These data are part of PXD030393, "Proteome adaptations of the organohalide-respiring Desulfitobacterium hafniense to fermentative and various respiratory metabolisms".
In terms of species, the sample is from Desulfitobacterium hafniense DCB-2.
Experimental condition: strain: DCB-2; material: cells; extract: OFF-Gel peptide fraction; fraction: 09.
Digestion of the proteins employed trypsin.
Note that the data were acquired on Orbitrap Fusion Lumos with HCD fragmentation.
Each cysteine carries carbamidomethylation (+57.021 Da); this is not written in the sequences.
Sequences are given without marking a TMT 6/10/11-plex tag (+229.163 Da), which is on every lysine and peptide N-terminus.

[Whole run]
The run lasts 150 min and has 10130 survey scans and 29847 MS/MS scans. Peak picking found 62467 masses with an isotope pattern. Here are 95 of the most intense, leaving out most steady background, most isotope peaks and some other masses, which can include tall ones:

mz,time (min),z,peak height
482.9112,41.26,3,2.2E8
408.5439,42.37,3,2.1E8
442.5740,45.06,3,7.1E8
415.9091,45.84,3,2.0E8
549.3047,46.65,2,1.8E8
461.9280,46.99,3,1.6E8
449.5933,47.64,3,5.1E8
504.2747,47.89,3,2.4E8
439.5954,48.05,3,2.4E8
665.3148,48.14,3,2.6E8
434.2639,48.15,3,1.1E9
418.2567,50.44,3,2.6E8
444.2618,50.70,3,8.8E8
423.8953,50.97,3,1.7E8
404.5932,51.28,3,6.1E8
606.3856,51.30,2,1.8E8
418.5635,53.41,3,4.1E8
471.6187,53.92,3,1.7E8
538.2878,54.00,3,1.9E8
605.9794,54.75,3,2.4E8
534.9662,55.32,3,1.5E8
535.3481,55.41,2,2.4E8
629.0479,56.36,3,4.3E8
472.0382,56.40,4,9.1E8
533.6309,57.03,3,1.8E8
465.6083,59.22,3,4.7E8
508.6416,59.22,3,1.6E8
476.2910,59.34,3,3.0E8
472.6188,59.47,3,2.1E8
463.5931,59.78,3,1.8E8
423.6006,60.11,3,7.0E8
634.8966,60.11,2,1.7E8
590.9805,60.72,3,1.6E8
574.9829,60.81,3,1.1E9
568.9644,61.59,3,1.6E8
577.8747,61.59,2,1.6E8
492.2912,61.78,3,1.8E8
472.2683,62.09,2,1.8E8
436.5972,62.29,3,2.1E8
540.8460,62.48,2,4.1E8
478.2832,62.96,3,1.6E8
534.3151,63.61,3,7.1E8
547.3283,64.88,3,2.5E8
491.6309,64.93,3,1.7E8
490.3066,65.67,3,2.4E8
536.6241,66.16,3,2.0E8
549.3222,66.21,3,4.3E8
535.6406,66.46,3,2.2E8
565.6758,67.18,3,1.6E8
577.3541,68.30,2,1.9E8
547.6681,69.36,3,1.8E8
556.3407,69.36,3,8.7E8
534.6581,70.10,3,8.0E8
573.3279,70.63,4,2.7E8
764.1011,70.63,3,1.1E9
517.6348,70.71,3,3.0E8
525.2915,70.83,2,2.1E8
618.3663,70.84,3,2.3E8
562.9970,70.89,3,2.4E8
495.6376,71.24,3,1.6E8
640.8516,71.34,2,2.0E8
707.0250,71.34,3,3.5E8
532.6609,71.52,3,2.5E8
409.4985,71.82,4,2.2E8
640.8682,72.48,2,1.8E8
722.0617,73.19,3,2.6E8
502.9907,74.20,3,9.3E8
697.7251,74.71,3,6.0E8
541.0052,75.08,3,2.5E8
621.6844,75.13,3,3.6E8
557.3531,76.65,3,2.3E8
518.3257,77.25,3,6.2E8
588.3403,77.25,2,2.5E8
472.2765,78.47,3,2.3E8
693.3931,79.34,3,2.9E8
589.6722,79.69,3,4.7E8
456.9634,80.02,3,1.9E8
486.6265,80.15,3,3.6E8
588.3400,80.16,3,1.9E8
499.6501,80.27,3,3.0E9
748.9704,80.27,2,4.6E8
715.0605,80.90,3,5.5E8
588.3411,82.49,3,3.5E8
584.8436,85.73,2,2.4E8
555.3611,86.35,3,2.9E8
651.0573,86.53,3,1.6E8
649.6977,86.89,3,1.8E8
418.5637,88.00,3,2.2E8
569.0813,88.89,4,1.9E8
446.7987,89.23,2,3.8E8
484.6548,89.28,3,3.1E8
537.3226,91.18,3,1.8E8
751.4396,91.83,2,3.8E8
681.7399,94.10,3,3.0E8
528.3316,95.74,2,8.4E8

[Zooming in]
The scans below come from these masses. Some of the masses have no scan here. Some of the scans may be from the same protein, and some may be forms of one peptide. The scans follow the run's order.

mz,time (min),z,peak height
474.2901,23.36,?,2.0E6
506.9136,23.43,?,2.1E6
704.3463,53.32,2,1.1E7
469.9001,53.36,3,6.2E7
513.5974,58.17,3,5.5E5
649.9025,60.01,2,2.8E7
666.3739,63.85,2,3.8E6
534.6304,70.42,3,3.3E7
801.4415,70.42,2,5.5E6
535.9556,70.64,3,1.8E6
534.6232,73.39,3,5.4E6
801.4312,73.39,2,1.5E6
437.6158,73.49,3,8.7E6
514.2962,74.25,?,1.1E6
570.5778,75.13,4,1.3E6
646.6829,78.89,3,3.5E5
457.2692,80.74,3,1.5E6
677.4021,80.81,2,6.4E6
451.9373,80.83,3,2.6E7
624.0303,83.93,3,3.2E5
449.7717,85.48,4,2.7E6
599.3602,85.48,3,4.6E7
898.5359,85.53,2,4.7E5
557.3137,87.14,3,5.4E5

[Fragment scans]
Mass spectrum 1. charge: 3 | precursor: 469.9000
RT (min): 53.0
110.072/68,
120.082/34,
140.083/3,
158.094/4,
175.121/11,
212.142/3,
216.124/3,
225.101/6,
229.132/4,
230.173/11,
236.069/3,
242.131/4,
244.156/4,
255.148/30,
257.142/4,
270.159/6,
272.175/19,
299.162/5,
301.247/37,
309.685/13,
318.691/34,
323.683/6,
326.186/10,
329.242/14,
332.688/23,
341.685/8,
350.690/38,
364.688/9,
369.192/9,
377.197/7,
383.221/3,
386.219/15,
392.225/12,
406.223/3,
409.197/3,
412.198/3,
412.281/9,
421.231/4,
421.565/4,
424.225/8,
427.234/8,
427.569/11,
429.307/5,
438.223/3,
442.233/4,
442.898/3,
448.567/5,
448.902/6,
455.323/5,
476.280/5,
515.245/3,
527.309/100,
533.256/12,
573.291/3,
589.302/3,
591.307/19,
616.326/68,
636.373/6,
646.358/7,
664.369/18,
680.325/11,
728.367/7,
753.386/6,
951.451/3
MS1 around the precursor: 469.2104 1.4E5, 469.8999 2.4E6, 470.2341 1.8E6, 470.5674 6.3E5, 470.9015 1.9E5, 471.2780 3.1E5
Top candidate: VM(ox)DHFM(ox)NPR
Match probability: 99%
Also possible: n/a
Source protein: FeS cluster assembly scaffold protein NifU (Dhaf_3580, B8FQR0)
Marked peaks: 175.121 is y1, 272.175 is y2, 386.219 is y3, 533.256 is y4, 680.325 is y5, 409.197 is y6++, 329.242 is b1, 476.280 is b2, 591.307 is b3, 728.367 is b4, 364.688 is b4++, 438.223 is b5++, 158.094 is y1-NH3, 255.148 is y2-NH3, 369.192 is y3-NH3, 515.245 is y4-H2O, 616.326 is y5-CH4SO, 753.386 is y6-CH4SO, 377.197 is y6-CH4SO++, 412.281 is b2-CH4SO, 527.309 is b3-CH4SO, 573.291 is b3-H2O, 664.369 is b4-CH4SO, 301.247 is a1, 448.567 is prec-CH4SO+++, 110.072 is imm H, 120.082 is imm F, 230.173 is intact tag, 448.902 is prec-CH4SO+++ iso1

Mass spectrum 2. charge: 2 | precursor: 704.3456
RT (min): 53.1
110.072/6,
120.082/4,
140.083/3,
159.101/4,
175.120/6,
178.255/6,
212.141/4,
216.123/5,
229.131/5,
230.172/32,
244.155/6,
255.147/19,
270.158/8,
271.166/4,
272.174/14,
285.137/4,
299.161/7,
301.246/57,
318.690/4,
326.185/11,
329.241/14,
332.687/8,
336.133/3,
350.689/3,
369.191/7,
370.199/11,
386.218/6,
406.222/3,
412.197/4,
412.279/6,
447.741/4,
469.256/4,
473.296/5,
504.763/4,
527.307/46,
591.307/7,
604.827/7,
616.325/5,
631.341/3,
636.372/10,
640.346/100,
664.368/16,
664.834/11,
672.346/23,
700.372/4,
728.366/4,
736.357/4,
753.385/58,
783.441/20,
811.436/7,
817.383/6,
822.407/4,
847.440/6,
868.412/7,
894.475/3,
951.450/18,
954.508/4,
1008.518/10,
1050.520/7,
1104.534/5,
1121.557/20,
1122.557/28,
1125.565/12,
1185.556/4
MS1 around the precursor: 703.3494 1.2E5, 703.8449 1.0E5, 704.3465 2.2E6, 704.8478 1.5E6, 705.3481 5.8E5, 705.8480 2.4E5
The same neutral mass as scan 1, at another charge and at about the same time. Recurring here: that scan's b1, b3, b4, y1, y2 and y3.
Top candidate: VM(ox)DHFM(ox)NPR
Match probability: 99%
Also possible: n/a
Source protein: FeS cluster assembly scaffold protein NifU (Dhaf_3580, B8FQR0)
Marked peaks: 175.120 is y1, 272.174 is y2, 386.218 is y3, 817.383 is y6, 329.241 is b1, 591.307 is b3, 728.366 is b4, 255.147 is y2-NH3, 369.191 is y3-NH3, 469.256 is y4-CH4SO, 616.325 is y5-CH4SO, 753.385 is y6-CH4SO, 868.412 is y7-CH4SO, 412.279 is b2-CH4SO, 527.307 is b3-CH4SO, 664.368 is b4-CH4SO, 811.436 is b5-CH4SO, 301.246 is a1, 700.372 is a4, 672.346 is prec-CH4SO++, 110.072 is imm H, 120.082 is imm F, 230.172 is intact tag

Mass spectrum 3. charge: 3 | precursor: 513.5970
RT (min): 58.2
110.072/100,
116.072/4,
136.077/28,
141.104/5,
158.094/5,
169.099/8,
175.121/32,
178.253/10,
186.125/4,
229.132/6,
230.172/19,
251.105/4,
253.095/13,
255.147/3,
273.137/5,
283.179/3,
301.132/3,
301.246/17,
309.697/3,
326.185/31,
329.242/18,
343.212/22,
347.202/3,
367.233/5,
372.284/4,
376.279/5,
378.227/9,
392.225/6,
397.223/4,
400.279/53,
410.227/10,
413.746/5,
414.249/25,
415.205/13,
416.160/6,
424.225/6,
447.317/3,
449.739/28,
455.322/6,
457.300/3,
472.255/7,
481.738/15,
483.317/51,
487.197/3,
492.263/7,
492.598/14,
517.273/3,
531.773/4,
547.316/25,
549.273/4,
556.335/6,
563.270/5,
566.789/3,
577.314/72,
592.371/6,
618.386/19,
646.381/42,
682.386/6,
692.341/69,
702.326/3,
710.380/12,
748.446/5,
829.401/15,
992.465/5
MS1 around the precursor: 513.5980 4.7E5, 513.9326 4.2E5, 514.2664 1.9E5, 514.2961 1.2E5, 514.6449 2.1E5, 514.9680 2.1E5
Top candidate: VAM(ox)YHDYAPAR
Match probability: 99%
Also possible: n/a
Source protein: Molybdopterin oxidoreductase (Dhaf_4690, B8FXT6)
Marked peaks: 175.121 is y1, 343.212 is y3, 414.249 is y4, 577.314 is y5, 692.341 is y6, 829.401 is y7, 415.205 is y7++, 992.465 is y8, 329.242 is b1, 400.279 is b2, 547.316 is b3, 710.380 is b4, 424.225 is b5++, 481.738 is b6++, 563.270 is b7++, 158.094 is y1-NH3, 229.132 is y2-NH3, 326.185 is y3-NH3, 397.223 is y4-NH3, 483.317 is b3-CH4SO, 646.381 is b4-CH4SO, 301.246 is a1, 372.284 is a2, 682.386 is a4, 492.263 is prec-CH4SO+++, 141.104 is int AP-CO, 169.099 is int AP, 253.095 is int HD, 273.137 is int YH-CO, 301.132 is int YH, 416.160 is int YHD, 487.197 is int HDYA, 110.072 is imm H, 136.077 is imm Y, 230.172 is intact tag

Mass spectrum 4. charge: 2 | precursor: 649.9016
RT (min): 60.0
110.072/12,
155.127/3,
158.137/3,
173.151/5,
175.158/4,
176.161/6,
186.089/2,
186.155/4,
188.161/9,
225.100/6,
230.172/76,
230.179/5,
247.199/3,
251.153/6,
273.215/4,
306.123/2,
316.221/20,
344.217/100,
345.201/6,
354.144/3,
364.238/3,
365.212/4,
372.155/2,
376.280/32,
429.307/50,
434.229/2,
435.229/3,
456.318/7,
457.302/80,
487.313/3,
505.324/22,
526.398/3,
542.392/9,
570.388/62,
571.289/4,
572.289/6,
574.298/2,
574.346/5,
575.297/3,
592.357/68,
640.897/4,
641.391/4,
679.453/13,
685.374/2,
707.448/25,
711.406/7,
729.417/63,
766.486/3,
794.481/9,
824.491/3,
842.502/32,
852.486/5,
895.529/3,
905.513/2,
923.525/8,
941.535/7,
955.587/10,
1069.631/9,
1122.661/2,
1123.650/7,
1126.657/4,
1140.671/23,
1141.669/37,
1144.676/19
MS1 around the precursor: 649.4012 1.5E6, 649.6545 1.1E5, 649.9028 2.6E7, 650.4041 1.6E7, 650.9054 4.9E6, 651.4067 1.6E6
Top candidate: NILHSEK
Match probability: 99%
Also possible: n/a
Source protein: FAD-dependent pyridine nucleotide-disulphide oxidoreductase (Dhaf_0851, B8FX28)
Marked peaks: 376.280 is y1, 505.324 is y2, 592.357 is y3, 729.417 is y4, 365.212 is y4++, 842.502 is y5, 955.587 is y6, 344.217 is b1, 457.302 is b2, 570.388 is b3, 707.448 is b4, 794.481 is b5, 923.525 is b6, 487.313 is y2-H2O, 574.346 is y3-H2O, 711.406 is y4-H2O, 824.491 is y5-H2O, 905.513 is b6-H2O, 316.221 is a1, 429.307 is a2, 542.392 is a3, 679.453 is a4, 766.486 is a5, 895.529 is a6, 640.897 is prec-H2O++, 641.391 is prec-NH3++, 225.100 is int HS, 251.153 is int LH, 354.144 is int HSE, 364.238 is int ILH, 110.072 is imm H, 230.172 is intact tag

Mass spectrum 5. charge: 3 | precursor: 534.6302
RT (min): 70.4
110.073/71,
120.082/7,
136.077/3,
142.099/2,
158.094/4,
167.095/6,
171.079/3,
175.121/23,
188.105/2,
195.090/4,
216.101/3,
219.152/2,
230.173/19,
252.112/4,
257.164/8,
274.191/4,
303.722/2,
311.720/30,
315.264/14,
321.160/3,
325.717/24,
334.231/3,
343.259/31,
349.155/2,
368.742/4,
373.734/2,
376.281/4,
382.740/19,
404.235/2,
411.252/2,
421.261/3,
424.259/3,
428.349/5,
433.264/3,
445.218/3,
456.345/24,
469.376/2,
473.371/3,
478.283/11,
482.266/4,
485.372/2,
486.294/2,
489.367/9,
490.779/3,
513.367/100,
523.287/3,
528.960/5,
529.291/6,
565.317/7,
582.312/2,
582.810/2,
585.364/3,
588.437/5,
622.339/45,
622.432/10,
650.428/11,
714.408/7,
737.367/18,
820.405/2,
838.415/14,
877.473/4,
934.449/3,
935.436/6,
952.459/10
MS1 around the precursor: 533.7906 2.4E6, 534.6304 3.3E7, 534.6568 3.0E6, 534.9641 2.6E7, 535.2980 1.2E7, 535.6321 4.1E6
Top candidate: LIGHNTDGSGFVR
Match probability: 99%
Also possible: n/a
Source protein: Shikimate dehydrogenase (NADP(+)) (aroE, B8FQ94)
Marked peaks: 175.121 is y1, 274.191 is y2, 421.261 is y3, 478.283 is y4, 565.317 is y5, 622.339 is y6, 737.367 is y7, 838.415 is y8, 952.459 is y9, 343.259 is b1, 456.345 is b2, 513.367 is b3, 650.428 is b4, 325.717 is b4++, 382.740 is b5++, 433.264 is b6++, 490.779 is b7++, 158.094 is y1-NH3, 257.164 is y2-NH3, 404.235 is y3-NH3, 820.405 is y8-H2O, 934.449 is y9-H2O, 935.436 is y9-NH3, 373.734 is b5-H2O++, 424.259 is b6-H2O++, 482.266 is b7-NH3++, 582.312 is b10-H2O++, 315.264 is a1, 428.349 is a2, 485.372 is a3, 622.432 is a4, 528.960 is prec-NH3+++, 167.095 is int GH-CO, 188.105 is int NT-CO, 195.090 is int GH, 216.101 is int NT, 252.112 is int HN, 349.155 is int GSGF, 110.073 is imm H, 120.082 is imm F, 230.173 is intact tag, 529.291 is prec-NH3+++ iso1, 582.810 is b10-H2O++ iso1
Likely interfering peptide: QAGVEYHVLK/3 at m/z 534.66, with 376.281 is y1, 486.294 is b3, 489.367 is y2, 585.364 is b4, 588.437 is y3, 714.408 is b5, 877.473 is b6

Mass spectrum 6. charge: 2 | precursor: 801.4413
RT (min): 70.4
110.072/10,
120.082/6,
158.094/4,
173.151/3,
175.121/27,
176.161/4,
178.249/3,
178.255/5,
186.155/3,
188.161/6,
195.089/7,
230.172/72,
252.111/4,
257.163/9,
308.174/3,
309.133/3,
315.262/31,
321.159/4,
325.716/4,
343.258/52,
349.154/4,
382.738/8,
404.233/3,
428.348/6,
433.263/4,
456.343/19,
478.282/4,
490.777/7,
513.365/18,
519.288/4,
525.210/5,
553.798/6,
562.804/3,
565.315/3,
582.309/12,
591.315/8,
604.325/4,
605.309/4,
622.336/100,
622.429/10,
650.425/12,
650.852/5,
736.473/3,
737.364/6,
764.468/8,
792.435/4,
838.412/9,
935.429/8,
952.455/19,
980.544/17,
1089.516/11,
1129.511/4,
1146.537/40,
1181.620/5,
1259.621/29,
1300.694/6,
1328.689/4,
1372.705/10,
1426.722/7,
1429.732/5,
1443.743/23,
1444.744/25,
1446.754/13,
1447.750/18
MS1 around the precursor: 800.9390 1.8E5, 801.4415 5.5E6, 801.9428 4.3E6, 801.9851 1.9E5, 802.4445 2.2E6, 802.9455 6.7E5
Same neutral mass as scan 5, in a different charge state and at about the same time. The peaks in common include scan 5's b7++, y1, y4, y5, y6, y7, y8 and y9.
Top candidate: LIGHNTDGSGFVR
Match probability: 99%
Also possible: n/a
Source protein: Shikimate dehydrogenase (NADP(+)) (aroE, B8FQ94)
Marked peaks: 175.121 is y1, 478.282 is y4, 565.315 is y5, 622.336 is y6, 737.364 is y7, 838.412 is y8, 952.455 is y9, 1089.516 is y10, 1146.537 is y11, 1259.621 is y12, 343.258 is b1, 456.343 is b2, 513.365 is b3, 650.425 is b4, 764.468 is b5, 433.263 is b6++, 980.544 is b7, 490.777 is b7++, 519.288 is b8++, 562.804 is b9++, 1181.620 is b10, 591.315 is b10++, 1328.689 is b11, 158.094 is y1-NH3, 257.163 is y2-NH3, 404.233 is y3-NH3, 604.325 is y6-H2O, 605.309 is y6-NH3, 935.429 is y9-NH3, 1129.511 is y11-NH3, 553.798 is b9-H2O++, 582.309 is b10-H2O++, 315.262 is a1, 428.348 is a2, 622.429 is a4, 736.473 is a5, 1300.694 is a11, 792.435 is prec-H2O++, 195.089 is int GH, 252.111 is int HN, 308.174 is int IGH, 309.133 is int GHN, 349.154 is int GSGF, 110.072 is imm H, 120.082 is imm F, 230.172 is intact tag

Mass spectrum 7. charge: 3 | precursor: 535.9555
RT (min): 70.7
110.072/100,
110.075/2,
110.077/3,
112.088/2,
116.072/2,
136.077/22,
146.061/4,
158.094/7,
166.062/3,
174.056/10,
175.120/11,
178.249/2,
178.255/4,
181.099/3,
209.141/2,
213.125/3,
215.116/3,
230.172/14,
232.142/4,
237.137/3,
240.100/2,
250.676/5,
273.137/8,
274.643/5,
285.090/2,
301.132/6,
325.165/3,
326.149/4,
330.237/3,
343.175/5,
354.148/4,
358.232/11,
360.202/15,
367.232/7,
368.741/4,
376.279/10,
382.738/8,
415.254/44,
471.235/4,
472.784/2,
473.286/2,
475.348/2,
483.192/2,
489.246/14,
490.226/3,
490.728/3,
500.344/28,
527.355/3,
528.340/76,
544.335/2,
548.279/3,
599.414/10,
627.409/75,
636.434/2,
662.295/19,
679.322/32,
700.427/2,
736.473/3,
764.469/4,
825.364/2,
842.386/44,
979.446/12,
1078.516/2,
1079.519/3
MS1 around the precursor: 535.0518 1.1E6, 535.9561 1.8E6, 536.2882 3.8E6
Top candidate: QGIVHYW(kyn)EQGR
Match probability: 90%
Also possible: n/a
Source protein: 3-isopropylmalate dehydratase large subunit (leuC, Q24XT4)
Marked peaks: 175.120 is y1, 232.142 is y2, 360.202 is y3, 489.246 is y4, 679.322 is y5, 842.386 is y6, 979.446 is y7, 490.226 is y7++, 1078.516 is y8, 358.232 is b1, 415.254 is b2, 528.340 is b3, 627.409 is b4, 764.469 is b5, 382.738 is b5++, 158.094 is y1-NH3, 215.116 is y2-NH3, 343.175 is y3-NH3, 471.235 is y4-H2O, 662.295 is y5-NH3, 825.364 is y6-NH3, 330.237 is a1, 500.344 is a3, 599.414 is a4, 736.473 is a5, 209.141 is int VH-CO, 237.137 is int VH, 273.137 is int HY-CO, 301.132 is int HY, 354.148 is int YW(kyn), 483.192 is int YW(kyn)E, 110.072 is imm H, 112.088 is imm R-NH3, 136.077 is imm Y, 230.172 is intact tag, 1079.519 is y8 iso1

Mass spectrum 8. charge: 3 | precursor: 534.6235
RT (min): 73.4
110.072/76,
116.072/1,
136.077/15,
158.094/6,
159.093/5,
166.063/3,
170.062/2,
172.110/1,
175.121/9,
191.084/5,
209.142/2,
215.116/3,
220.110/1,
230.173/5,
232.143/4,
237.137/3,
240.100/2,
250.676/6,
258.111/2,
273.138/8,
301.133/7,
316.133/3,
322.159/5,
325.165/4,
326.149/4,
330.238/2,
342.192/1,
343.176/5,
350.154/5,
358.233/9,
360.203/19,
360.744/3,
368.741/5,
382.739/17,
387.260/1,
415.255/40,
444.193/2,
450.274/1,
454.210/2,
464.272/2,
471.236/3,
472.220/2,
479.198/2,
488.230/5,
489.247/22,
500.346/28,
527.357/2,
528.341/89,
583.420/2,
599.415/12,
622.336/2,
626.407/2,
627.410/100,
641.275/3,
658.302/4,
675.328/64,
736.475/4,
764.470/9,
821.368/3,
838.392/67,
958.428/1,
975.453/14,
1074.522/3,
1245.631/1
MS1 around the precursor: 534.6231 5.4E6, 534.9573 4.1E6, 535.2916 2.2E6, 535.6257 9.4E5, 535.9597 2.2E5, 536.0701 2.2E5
Compared with scan 7, the neutral mass is about 4.00 Da lighter. The peaks in common include scan 7's b3, b4, b5, b5++, y1, y2, y3 and y4. Shifted by that mass, divided by the ion's charge: that scan's y5 to 675.328, y6 to 838.392, y7 to 975.453, y7++ to 488.230, y8 to 1074.522.
Top candidate: QGIVHYWEQGR
Match probability: 99%
Also possible: n/a
Source protein: 3-isopropylmalate dehydratase large subunit (leuC, Q24XT4)
Marked peaks: 175.121 is y1, 232.143 is y2, 360.203 is y3, 489.247 is y4, 675.328 is y5, 838.392 is y6, 975.453 is y7, 488.230 is y7++, 1074.522 is y8, 358.233 is b1, 415.255 is b2, 528.341 is b3, 627.410 is b4, 764.470 is b5, 382.739 is b5++, 464.272 is b6++, 158.094 is y1-NH3, 215.116 is y2-NH3, 342.192 is y3-H2O, 343.176 is y3-NH3, 471.236 is y4-H2O, 472.220 is y4-NH3, 658.302 is y5-NH3, 821.368 is y6-NH3, 958.428 is y7-NH3, 330.238 is a1, 387.260 is a2, 500.346 is a3, 599.415 is a4, 736.475 is a5, 209.142 is int VH-CO, 237.137 is int VH, 240.100 is int EQ-H2O, 258.111 is int EQ, 273.138 is int HY-CO, 301.133 is int HY, 316.133 is int WE, 322.159 is int YW-CO, 350.154 is int YW, 444.193 is int WEQ, 479.198 is int YWE, 110.072 is imm H, 136.077 is imm Y, 159.093 is imm W, 230.173 is intact tag

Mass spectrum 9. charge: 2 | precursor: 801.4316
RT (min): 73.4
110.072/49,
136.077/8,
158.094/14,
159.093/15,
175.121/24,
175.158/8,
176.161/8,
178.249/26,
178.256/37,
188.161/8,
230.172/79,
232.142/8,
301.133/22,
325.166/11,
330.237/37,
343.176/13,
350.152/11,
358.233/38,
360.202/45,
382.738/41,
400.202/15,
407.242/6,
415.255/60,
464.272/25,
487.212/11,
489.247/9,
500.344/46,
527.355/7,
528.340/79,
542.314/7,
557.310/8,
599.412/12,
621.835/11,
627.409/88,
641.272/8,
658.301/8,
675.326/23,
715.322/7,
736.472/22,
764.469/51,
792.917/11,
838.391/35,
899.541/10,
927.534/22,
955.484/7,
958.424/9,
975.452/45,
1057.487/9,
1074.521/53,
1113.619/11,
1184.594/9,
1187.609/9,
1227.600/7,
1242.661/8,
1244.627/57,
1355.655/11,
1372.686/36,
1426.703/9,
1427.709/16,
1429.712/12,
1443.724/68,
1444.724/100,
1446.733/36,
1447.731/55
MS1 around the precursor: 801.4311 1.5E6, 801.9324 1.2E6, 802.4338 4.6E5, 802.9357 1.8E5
The same neutral mass as scan 8, in a different charge state and at about the same time. Recurring here: that scan's y1, y2, y3, y4, y5, y6, y7 and y8.
Top candidate: QGIVHYWEQGR
Match probability: 99%
Also possible: n/a
Source protein: 3-isopropylmalate dehydratase large subunit (leuC, Q24XT4)
Marked peaks: 175.121 is y1, 232.142 is y2, 360.202 is y3, 489.247 is y4, 675.326 is y5, 838.391 is y6, 975.452 is y7, 1074.521 is y8, 1187.609 is y9, 1244.627 is y10, 358.233 is b1, 415.255 is b2, 528.340 is b3, 627.409 is b4, 764.469 is b5, 382.738 is b5++, 927.534 is b6, 464.272 is b6++, 1113.619 is b7, 557.310 is b7++, 1242.661 is b8, 621.835 is b8++, 158.094 is y1-NH3, 343.176 is y3-NH3, 658.301 is y5-NH3, 958.424 is y7-NH3, 1057.487 is y8-NH3, 1227.600 is y10-NH3, 330.237 is a1, 500.344 is a3, 599.412 is a4, 736.472 is a5, 899.541 is a6, 792.917 is prec-NH3++, 301.133 is int HY, 350.152 is int YW, 400.202 is int VHY, 407.242 is int GIVH, 487.212 is int HYW, 110.072 is imm H, 136.077 is imm Y, 159.093 is imm W, 230.172 is intact tag

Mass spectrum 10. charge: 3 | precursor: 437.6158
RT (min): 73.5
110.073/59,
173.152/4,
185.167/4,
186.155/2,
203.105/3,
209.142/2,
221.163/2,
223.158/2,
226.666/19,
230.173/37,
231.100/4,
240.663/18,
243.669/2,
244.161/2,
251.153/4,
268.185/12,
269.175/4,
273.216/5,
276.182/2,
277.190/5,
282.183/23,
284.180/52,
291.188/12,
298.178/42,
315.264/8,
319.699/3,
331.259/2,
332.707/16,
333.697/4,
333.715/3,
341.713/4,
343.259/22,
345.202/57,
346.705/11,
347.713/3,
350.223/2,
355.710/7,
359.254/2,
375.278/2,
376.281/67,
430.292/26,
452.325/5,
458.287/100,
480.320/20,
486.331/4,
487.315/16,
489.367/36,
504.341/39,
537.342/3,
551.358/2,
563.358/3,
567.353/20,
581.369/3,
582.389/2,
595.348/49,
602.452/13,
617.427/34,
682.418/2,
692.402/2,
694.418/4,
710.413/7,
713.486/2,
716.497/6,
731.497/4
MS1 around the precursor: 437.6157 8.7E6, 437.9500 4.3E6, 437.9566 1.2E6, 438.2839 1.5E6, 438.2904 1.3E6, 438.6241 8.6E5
Top candidate: DLHVLQK
Match probability: 99%
Also possible: n/a
Source protein: NMT1/THI5 like domain protein (Dhaf_4555, B8FWQ8)
Marked peaks: 376.281 is y1, 504.341 is y2, 617.427 is y3, 716.497 is y4, 345.202 is b1, 458.287 is b2, 595.348 is b3, 298.178 is b3++, 694.418 is b4, 347.713 is b4++, 359.254 is y1-NH3, 486.331 is y2-H2O, 487.315 is y2-NH3, 244.161 is y2-NH3++, 430.292 is a2, 567.353 is a3, 223.158 is int LH-CO, 251.153 is int LH, 350.223 is int LHV, 110.073 is imm H, 230.173 is intact tag

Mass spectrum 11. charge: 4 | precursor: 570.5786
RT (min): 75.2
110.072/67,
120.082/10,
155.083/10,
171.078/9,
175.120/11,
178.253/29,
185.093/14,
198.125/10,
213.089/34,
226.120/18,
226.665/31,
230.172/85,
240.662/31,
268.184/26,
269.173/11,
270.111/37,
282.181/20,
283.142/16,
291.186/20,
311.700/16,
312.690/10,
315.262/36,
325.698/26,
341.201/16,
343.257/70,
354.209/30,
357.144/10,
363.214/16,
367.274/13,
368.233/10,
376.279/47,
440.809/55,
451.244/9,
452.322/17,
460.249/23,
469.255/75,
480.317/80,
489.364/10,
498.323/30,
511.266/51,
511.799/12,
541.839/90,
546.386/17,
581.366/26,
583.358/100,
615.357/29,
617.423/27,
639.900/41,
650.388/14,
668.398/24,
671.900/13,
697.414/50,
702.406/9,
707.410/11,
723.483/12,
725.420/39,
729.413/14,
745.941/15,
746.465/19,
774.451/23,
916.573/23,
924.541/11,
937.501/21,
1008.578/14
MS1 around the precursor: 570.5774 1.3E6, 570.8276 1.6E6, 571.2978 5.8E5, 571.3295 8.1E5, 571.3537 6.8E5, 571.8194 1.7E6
Top candidate: IHTSGPDLM(ox)SDFKK
Match probability: 99%
Also possible: n/a
Source protein: FAD-dependent pyridine nucleotide-disulphide oxidoreductase (Dhaf_0851, B8FX28)
Marked peaks: 376.279 is y1, 367.274 is y2++, 440.809 is y3++, 498.323 is y4++, 541.839 is y5++, 615.357 is y6++, 671.900 is y7++, 729.413 is y8++, 343.257 is b1, 480.317 is b2, 240.662 is b2++, 581.366 is b3, 291.186 is b3++, 668.398 is b4, 725.420 is b5, 363.214 is b5++, 937.501 is b7, 469.255 is b7++, 583.358 is y6-CH4SO++, 639.900 is y7-CH4SO++, 697.414 is y8-CH4SO++, 282.181 is b3-H2O++, 650.388 is b4-H2O, 325.698 is b4-H2O++, 707.410 is b5-H2O, 354.209 is b5-H2O++, 460.249 is b7-H2O++, 315.262 is a1, 452.322 is a2, 155.083 is int GP, 185.093 is int PD-CO, 213.089 is int PD, 270.111 is int GPD, 357.144 is int SGPD, 110.072 is imm H, 120.082 is imm F, 230.172 is intact tag

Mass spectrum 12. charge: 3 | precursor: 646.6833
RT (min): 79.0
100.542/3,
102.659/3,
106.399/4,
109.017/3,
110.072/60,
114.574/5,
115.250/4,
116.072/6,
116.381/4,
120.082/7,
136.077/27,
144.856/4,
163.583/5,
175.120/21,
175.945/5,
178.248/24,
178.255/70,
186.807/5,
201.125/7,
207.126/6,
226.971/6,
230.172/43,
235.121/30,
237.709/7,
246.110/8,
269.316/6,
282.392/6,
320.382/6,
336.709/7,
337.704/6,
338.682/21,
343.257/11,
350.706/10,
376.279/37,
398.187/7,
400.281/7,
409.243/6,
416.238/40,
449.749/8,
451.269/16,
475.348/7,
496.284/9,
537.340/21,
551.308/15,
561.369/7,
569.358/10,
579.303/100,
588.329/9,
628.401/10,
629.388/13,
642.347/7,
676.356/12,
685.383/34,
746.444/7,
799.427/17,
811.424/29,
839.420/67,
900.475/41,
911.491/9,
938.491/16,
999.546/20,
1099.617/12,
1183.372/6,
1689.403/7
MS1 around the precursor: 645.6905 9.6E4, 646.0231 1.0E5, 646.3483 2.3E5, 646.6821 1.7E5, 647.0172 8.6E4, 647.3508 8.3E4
Top candidate: GEYPYVVTNPHYLR picked at isotope +1
Match probability: 99%
Also possible: n/a
Source protein: Molybdopterin oxidoreductase (Dhaf_4690, B8FXT6)
Marked peaks: 175.120 is y1, 451.269 is y3, 588.329 is y4, 685.383 is y5, 799.427 is y6, 900.475 is y7, 999.546 is y8, 416.238 is b2, 579.303 is b3, 676.356 is b4, 839.420 is b5, 938.491 is b6, 551.308 is a3, 811.424 is a5, 201.125 is int VT, 207.126 is int PH-CO, 235.121 is int PH, 398.187 is int PHY, 110.072 is imm H, 136.077 is imm Y, 230.172 is intact tag

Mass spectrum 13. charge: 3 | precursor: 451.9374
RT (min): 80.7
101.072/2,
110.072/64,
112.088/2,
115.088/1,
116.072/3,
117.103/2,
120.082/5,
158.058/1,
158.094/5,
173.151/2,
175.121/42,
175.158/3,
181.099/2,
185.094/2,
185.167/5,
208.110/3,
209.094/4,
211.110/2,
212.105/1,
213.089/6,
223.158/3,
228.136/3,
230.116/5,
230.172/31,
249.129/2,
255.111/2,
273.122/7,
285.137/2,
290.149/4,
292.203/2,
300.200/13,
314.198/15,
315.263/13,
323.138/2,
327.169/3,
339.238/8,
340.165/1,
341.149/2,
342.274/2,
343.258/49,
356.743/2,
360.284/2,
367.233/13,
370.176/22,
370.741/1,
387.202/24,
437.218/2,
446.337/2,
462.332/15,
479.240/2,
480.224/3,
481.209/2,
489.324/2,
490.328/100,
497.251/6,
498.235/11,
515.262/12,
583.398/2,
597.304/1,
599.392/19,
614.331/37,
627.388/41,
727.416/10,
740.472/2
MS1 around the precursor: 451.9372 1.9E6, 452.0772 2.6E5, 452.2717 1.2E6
Top candidate: LFHIVQPDR
Match probability: 99%
Also possible: n/a
Source protein: Pantothenate synthetase (panC, B8FZE0)
Marked peaks: 175.121 is y1, 290.149 is y2, 387.202 is y3, 515.262 is y4, 614.331 is y5, 727.416 is y6, 343.258 is b1, 490.328 is b2, 627.388 is b3, 314.198 is b3++, 740.472 is b4, 370.741 is b4++, 158.094 is y1-NH3, 273.122 is y2-NH3, 370.176 is y3-NH3, 497.251 is y4-H2O, 498.235 is y4-NH3, 249.129 is y4-H2O++, 597.304 is y5-NH3, 315.263 is a1, 462.332 is a2, 599.392 is a3, 185.094 is int PD-CO, 213.089 is int PD, 228.136 is int VQ, 285.137 is int FH, 341.149 is int QPD, 101.072 is imm Q, 110.072 is imm H, 112.088 is imm R-NH3, 120.082 is imm F, 230.172 is intact tag

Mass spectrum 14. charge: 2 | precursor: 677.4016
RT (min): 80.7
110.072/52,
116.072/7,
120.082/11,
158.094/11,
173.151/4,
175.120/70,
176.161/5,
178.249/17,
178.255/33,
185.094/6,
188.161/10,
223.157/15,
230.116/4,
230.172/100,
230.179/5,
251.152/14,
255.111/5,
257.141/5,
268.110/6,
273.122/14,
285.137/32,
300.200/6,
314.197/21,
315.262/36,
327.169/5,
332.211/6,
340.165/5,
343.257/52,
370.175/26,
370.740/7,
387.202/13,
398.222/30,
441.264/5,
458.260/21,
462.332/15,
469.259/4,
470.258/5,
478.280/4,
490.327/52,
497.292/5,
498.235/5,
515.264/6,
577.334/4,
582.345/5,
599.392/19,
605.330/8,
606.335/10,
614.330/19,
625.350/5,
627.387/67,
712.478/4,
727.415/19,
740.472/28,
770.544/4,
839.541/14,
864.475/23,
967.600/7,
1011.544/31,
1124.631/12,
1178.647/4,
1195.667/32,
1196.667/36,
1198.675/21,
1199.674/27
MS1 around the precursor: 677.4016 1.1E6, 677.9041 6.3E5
Same neutral mass as scan 13, in a different charge state and at about the same time. Shared peaks include that scan's b3, b4, b4++, y1, y3, y4, y5 and y6.
Top candidate: LFHIVQPDR
Match probability: 99%
Also possible: n/a
Source protein: Pantothenate synthetase (panC, B8FZE0)
Marked peaks: 175.120 is y1, 387.202 is y3, 515.264 is y4, 614.330 is y5, 727.415 is y6, 864.475 is y7, 1011.544 is y8, 343.257 is b1, 490.327 is b2, 627.387 is b3, 740.472 is b4, 370.740 is b4++, 839.541 is b5, 967.600 is b6, 158.094 is y1-NH3, 273.122 is y2-NH3, 370.175 is y3-NH3, 498.235 is y4-NH3, 315.262 is a1, 462.332 is a2, 599.392 is a3, 712.478 is a4, 223.157 is int HI-CO, 251.152 is int HI, 257.141 is int FH-CO, 285.137 is int FH, 398.222 is int FHI, 478.280 is int HIVQ, 497.292 is int FHIV, 110.072 is imm H, 120.082 is imm F, 230.172 is intact tag

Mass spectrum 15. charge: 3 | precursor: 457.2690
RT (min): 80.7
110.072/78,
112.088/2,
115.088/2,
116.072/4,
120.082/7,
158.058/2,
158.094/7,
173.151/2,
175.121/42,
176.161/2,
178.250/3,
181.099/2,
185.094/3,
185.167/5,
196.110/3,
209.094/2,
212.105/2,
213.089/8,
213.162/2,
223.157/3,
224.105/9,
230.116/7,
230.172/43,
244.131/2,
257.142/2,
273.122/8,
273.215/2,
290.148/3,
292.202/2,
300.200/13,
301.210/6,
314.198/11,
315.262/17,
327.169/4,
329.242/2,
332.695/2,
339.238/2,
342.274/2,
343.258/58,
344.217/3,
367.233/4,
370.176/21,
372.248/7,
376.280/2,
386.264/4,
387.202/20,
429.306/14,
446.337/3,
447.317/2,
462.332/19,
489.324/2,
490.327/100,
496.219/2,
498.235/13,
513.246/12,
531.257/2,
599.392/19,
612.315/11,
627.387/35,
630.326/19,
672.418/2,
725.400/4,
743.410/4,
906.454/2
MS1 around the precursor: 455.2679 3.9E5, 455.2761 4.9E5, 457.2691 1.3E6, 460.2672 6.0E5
Top candidate: no confident match

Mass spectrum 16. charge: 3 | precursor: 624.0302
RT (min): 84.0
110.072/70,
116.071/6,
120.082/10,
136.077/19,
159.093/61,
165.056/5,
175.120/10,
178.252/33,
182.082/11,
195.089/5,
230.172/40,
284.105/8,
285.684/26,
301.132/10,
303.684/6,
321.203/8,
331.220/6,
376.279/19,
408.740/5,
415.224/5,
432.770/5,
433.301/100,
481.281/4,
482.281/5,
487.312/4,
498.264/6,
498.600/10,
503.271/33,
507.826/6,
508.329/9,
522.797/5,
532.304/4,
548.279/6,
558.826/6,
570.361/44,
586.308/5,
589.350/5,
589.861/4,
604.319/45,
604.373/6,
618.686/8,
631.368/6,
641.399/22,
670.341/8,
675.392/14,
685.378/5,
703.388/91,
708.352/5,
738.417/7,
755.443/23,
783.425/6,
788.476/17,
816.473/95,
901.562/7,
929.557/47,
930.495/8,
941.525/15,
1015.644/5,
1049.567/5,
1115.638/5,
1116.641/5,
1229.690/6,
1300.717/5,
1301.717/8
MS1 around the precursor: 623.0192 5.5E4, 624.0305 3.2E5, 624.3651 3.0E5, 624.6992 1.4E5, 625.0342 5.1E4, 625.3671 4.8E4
Top candidate: TGDTVLIWNAHGK
Match probability: 99%
Also possible: n/a
Source protein: Molybdopterin oxidoreductase (Dhaf_4690, B8FXT6)
Marked peaks: 376.279 is y1, 433.301 is y2, 570.361 is y3, 285.684 is y3++, 641.399 is y4, 321.203 is y4++, 755.443 is y5, 941.525 is y6, 331.220 is b1, 503.271 is b3, 604.319 is b4, 703.388 is b5, 816.473 is b6, 929.557 is b7, 1115.638 is b8, 1229.690 is b9, 1300.717 is b10, 738.417 is y5-NH3, 586.308 is b4-H2O, 685.378 is b5-H2O, 675.392 is a5, 788.476 is a6, 901.562 is a7, 195.089 is int HG, 301.132 is int WN, 110.072 is imm H, 159.093 is imm W, 230.172 is intact tag, 1116.641 is b8 iso1

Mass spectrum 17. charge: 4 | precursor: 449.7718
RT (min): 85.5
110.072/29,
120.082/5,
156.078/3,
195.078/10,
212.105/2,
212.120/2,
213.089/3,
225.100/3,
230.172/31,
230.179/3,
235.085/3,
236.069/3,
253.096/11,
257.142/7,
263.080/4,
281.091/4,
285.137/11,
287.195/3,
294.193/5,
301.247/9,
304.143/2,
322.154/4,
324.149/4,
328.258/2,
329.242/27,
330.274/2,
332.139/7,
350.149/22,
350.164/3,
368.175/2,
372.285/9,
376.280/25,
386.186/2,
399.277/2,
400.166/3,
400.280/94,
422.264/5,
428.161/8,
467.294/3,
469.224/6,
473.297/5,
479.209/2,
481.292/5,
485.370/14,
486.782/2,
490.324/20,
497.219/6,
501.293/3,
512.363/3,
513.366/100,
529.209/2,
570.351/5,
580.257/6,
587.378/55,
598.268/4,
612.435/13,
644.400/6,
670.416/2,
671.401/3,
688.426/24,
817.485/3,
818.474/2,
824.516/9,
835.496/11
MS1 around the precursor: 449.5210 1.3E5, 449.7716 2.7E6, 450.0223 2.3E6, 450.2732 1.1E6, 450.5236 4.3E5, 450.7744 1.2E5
Top candidate: VALVPDHFTPNK
Match probability: 99%
Also possible: n/a
Source protein: 3-isopropylmalate dehydratase large subunit (leuC, Q24XT4)
Marked peaks: 376.280 is y1, 490.324 is y2, 587.378 is y3, 294.193 is y3++, 688.426 is y4, 835.496 is y5, 486.782 is y6++, 329.242 is b1, 400.280 is b2, 513.366 is b3, 612.435 is b4, 824.516 is b6, 481.292 is b7++, 473.297 is y2-NH3, 570.351 is y3-NH3, 670.416 is y4-H2O, 671.401 is y4-NH3, 817.485 is y5-H2O, 818.474 is y5-NH3, 301.247 is a1, 372.285 is a2, 485.370 is a3, 212.105 is int PN, 213.089 is int PD, 225.100 is int DH-CO, 253.096 is int DH, 257.142 is int HF-CO, 285.137 is int HF, 350.149 is int PDH, 368.175 is int HFT-H2O, 386.186 is int HFT, 400.166 is int DHF, 497.219 is int PDHF, 598.268 is int PDHFT, 110.072 is imm H, 120.082 is imm F, 230.172 is intact tag

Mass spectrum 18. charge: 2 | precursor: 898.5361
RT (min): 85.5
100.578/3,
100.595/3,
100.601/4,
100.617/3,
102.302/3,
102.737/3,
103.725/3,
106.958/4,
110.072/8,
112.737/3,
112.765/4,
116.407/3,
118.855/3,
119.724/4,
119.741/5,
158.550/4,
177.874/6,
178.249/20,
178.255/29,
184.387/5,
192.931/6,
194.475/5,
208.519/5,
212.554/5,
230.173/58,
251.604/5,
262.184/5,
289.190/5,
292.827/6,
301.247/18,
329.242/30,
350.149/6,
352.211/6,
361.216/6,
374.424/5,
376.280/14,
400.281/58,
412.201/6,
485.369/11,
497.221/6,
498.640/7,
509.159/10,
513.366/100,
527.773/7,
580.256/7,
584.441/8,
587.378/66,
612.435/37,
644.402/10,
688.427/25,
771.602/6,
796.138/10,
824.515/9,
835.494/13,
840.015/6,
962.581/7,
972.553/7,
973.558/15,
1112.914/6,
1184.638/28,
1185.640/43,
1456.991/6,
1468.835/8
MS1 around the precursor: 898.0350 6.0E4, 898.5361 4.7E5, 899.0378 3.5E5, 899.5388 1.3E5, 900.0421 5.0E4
The same neutral mass as scan 17, in a different charge state and at about the same time. Shared peaks include that scan's b2, b3, b4, b6, y1, y3, y4 and y5.
Top candidate: VALVPDHFTPNK
Match probability: 99%
Also possible: n/a
Source protein: 3-isopropylmalate dehydratase large subunit (leuC, Q24XT4)
Marked peaks: 376.280 is y1, 587.378 is y3, 688.427 is y4, 835.494 is y5, 972.553 is y6, 1184.638 is y8, 329.242 is b1, 400.281 is b2, 513.366 is b3, 612.435 is b4, 824.515 is b6, 301.247 is a1, 485.369 is a3, 584.441 is a4, 350.149 is int PDH, 497.221 is int PDHF, 110.072 is imm H, 230.173 is intact tag

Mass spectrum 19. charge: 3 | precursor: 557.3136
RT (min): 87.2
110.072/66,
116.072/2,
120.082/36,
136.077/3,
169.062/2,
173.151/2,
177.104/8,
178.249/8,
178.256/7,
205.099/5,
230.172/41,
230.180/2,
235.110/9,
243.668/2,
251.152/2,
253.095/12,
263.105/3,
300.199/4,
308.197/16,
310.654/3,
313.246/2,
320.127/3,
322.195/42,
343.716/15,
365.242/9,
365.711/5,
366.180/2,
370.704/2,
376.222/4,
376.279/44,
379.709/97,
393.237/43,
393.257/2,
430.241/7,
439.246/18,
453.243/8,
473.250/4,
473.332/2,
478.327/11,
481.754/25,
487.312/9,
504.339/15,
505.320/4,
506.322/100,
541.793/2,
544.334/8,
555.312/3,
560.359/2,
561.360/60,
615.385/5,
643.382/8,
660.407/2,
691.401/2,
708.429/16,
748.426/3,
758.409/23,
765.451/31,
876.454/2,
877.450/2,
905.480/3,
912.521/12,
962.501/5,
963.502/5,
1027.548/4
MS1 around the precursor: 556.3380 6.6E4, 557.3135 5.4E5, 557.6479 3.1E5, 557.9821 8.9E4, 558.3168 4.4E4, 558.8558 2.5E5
Top candidate: YLHDFGFGQK
Match probability: 99%
Also possible: n/a
Source protein: Stage V sporulation protein D (Dhaf_4069, B8FT62)
Marked peaks: 376.279 is y1, 504.339 is y2, 561.360 is y3, 708.429 is y4, 765.451 is y5, 912.521 is y6, 1027.548 is y7, 393.237 is b1, 506.322 is b2, 643.382 is b3, 322.195 is b3++, 758.409 is b4, 379.709 is b4++, 905.480 is b5, 453.243 is b5++, 962.501 is b6, 481.754 is b6++, 487.312 is y2-NH3, 544.334 is y3-NH3, 691.401 is y4-NH3, 748.426 is y5-NH3, 370.704 is b4-H2O++, 365.242 is a1, 478.327 is a2, 615.385 is a3, 177.104 is int FG-CO, 205.099 is int FG, 235.110 is int DF-CO, 251.152 is int LH, 253.095 is int HD, 263.105 is int DF, 320.127 is int DFG, 366.180 is int LHD, 110.072 is imm H, 120.082 is imm F, 136.077 is imm Y, 230.172 is intact tag, 963.502 is b6 iso1

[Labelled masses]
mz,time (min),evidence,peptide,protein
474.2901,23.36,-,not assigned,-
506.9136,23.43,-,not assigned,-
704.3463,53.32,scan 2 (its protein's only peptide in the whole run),VM(ox)DHFM(ox)NPR,FeS cluster assembly scaffold protein NifU (B8FQR0) (rests on one peptide)
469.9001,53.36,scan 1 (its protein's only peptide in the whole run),VM(ox)DHFM(ox)NPR,FeS cluster assembly scaffold protein NifU (B8FQR0) (rests on one peptide)
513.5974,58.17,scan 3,VAM(ox)YHDYAPAR,Molybdopterin oxidoreductase (B8FXT6)
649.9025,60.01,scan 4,NILHSEK,FAD-dependent pyridine nucleotide-disulphide oxidoreductase (B8FX28)
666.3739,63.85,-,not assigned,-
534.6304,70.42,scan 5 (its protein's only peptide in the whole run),LIGHNTDGSGFVR,aroE (rests on one peptide)
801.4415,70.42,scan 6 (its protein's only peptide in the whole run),LIGHNTDGSGFVR,aroE (rests on one peptide)
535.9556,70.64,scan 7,QGIVHYW(kyn)EQGR,leuC
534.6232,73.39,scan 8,QGIVHYWEQGR,leuC
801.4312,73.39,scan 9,QGIVHYWEQGR,leuC
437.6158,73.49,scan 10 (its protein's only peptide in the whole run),DLHVLQK,NMT1/THI5 like domain protein (B8FWQ8) (rests on one peptide)
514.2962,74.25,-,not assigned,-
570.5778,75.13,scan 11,IHTSGPDLM(ox)SDFKK,FAD-dependent pyridine nucleotide-disulphide oxidoreductase (B8FX28)
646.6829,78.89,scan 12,GEYPYVVTNPHYLR picked at isotope +1,Molybdopterin oxidoreductase (B8FXT6)
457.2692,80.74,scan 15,not assigned,-
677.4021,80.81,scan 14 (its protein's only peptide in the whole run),LFHIVQPDR,panC (rests on one peptide)
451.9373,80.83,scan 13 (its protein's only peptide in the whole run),LFHIVQPDR,panC (rests on one peptide)
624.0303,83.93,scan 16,TGDTVLIWNAHGK,Molybdopterin oxidoreductase (B8FXT6)
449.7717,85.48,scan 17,VALVPDHFTPNK,leuC
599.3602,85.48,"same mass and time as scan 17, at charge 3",VALVPDHFTPNK,leuC
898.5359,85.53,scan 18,VALVPDHFTPNK,leuC
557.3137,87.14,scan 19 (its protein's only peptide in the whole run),YLHDFGFGQK,Stage V sporulation protein D (B8FT62) (rests on one peptide)

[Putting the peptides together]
- Scans 3, 12 and 16: 3 peptides of Molybdopterin oxidoreductase (Dhaf_4690, B8FXT6). These scans cover residues 373-383, 721-734 and 768-780 of its 863 residues.
- Scans 4 and 11: 2 peptides of FAD-dependent pyridine nucleotide-disulphide oxidoreductase (Dhaf_0851, B8FX28). These scans cover residues 55-68 and 315-321 of its 406 residues.
- Scans 7, 8, 9, 17 and 18: 2 peptides of 3-isopropylmalate dehydratase large subunit (leuC, Q24XT4). These scans cover residues 60-71 and 89-99 of its 421 residues.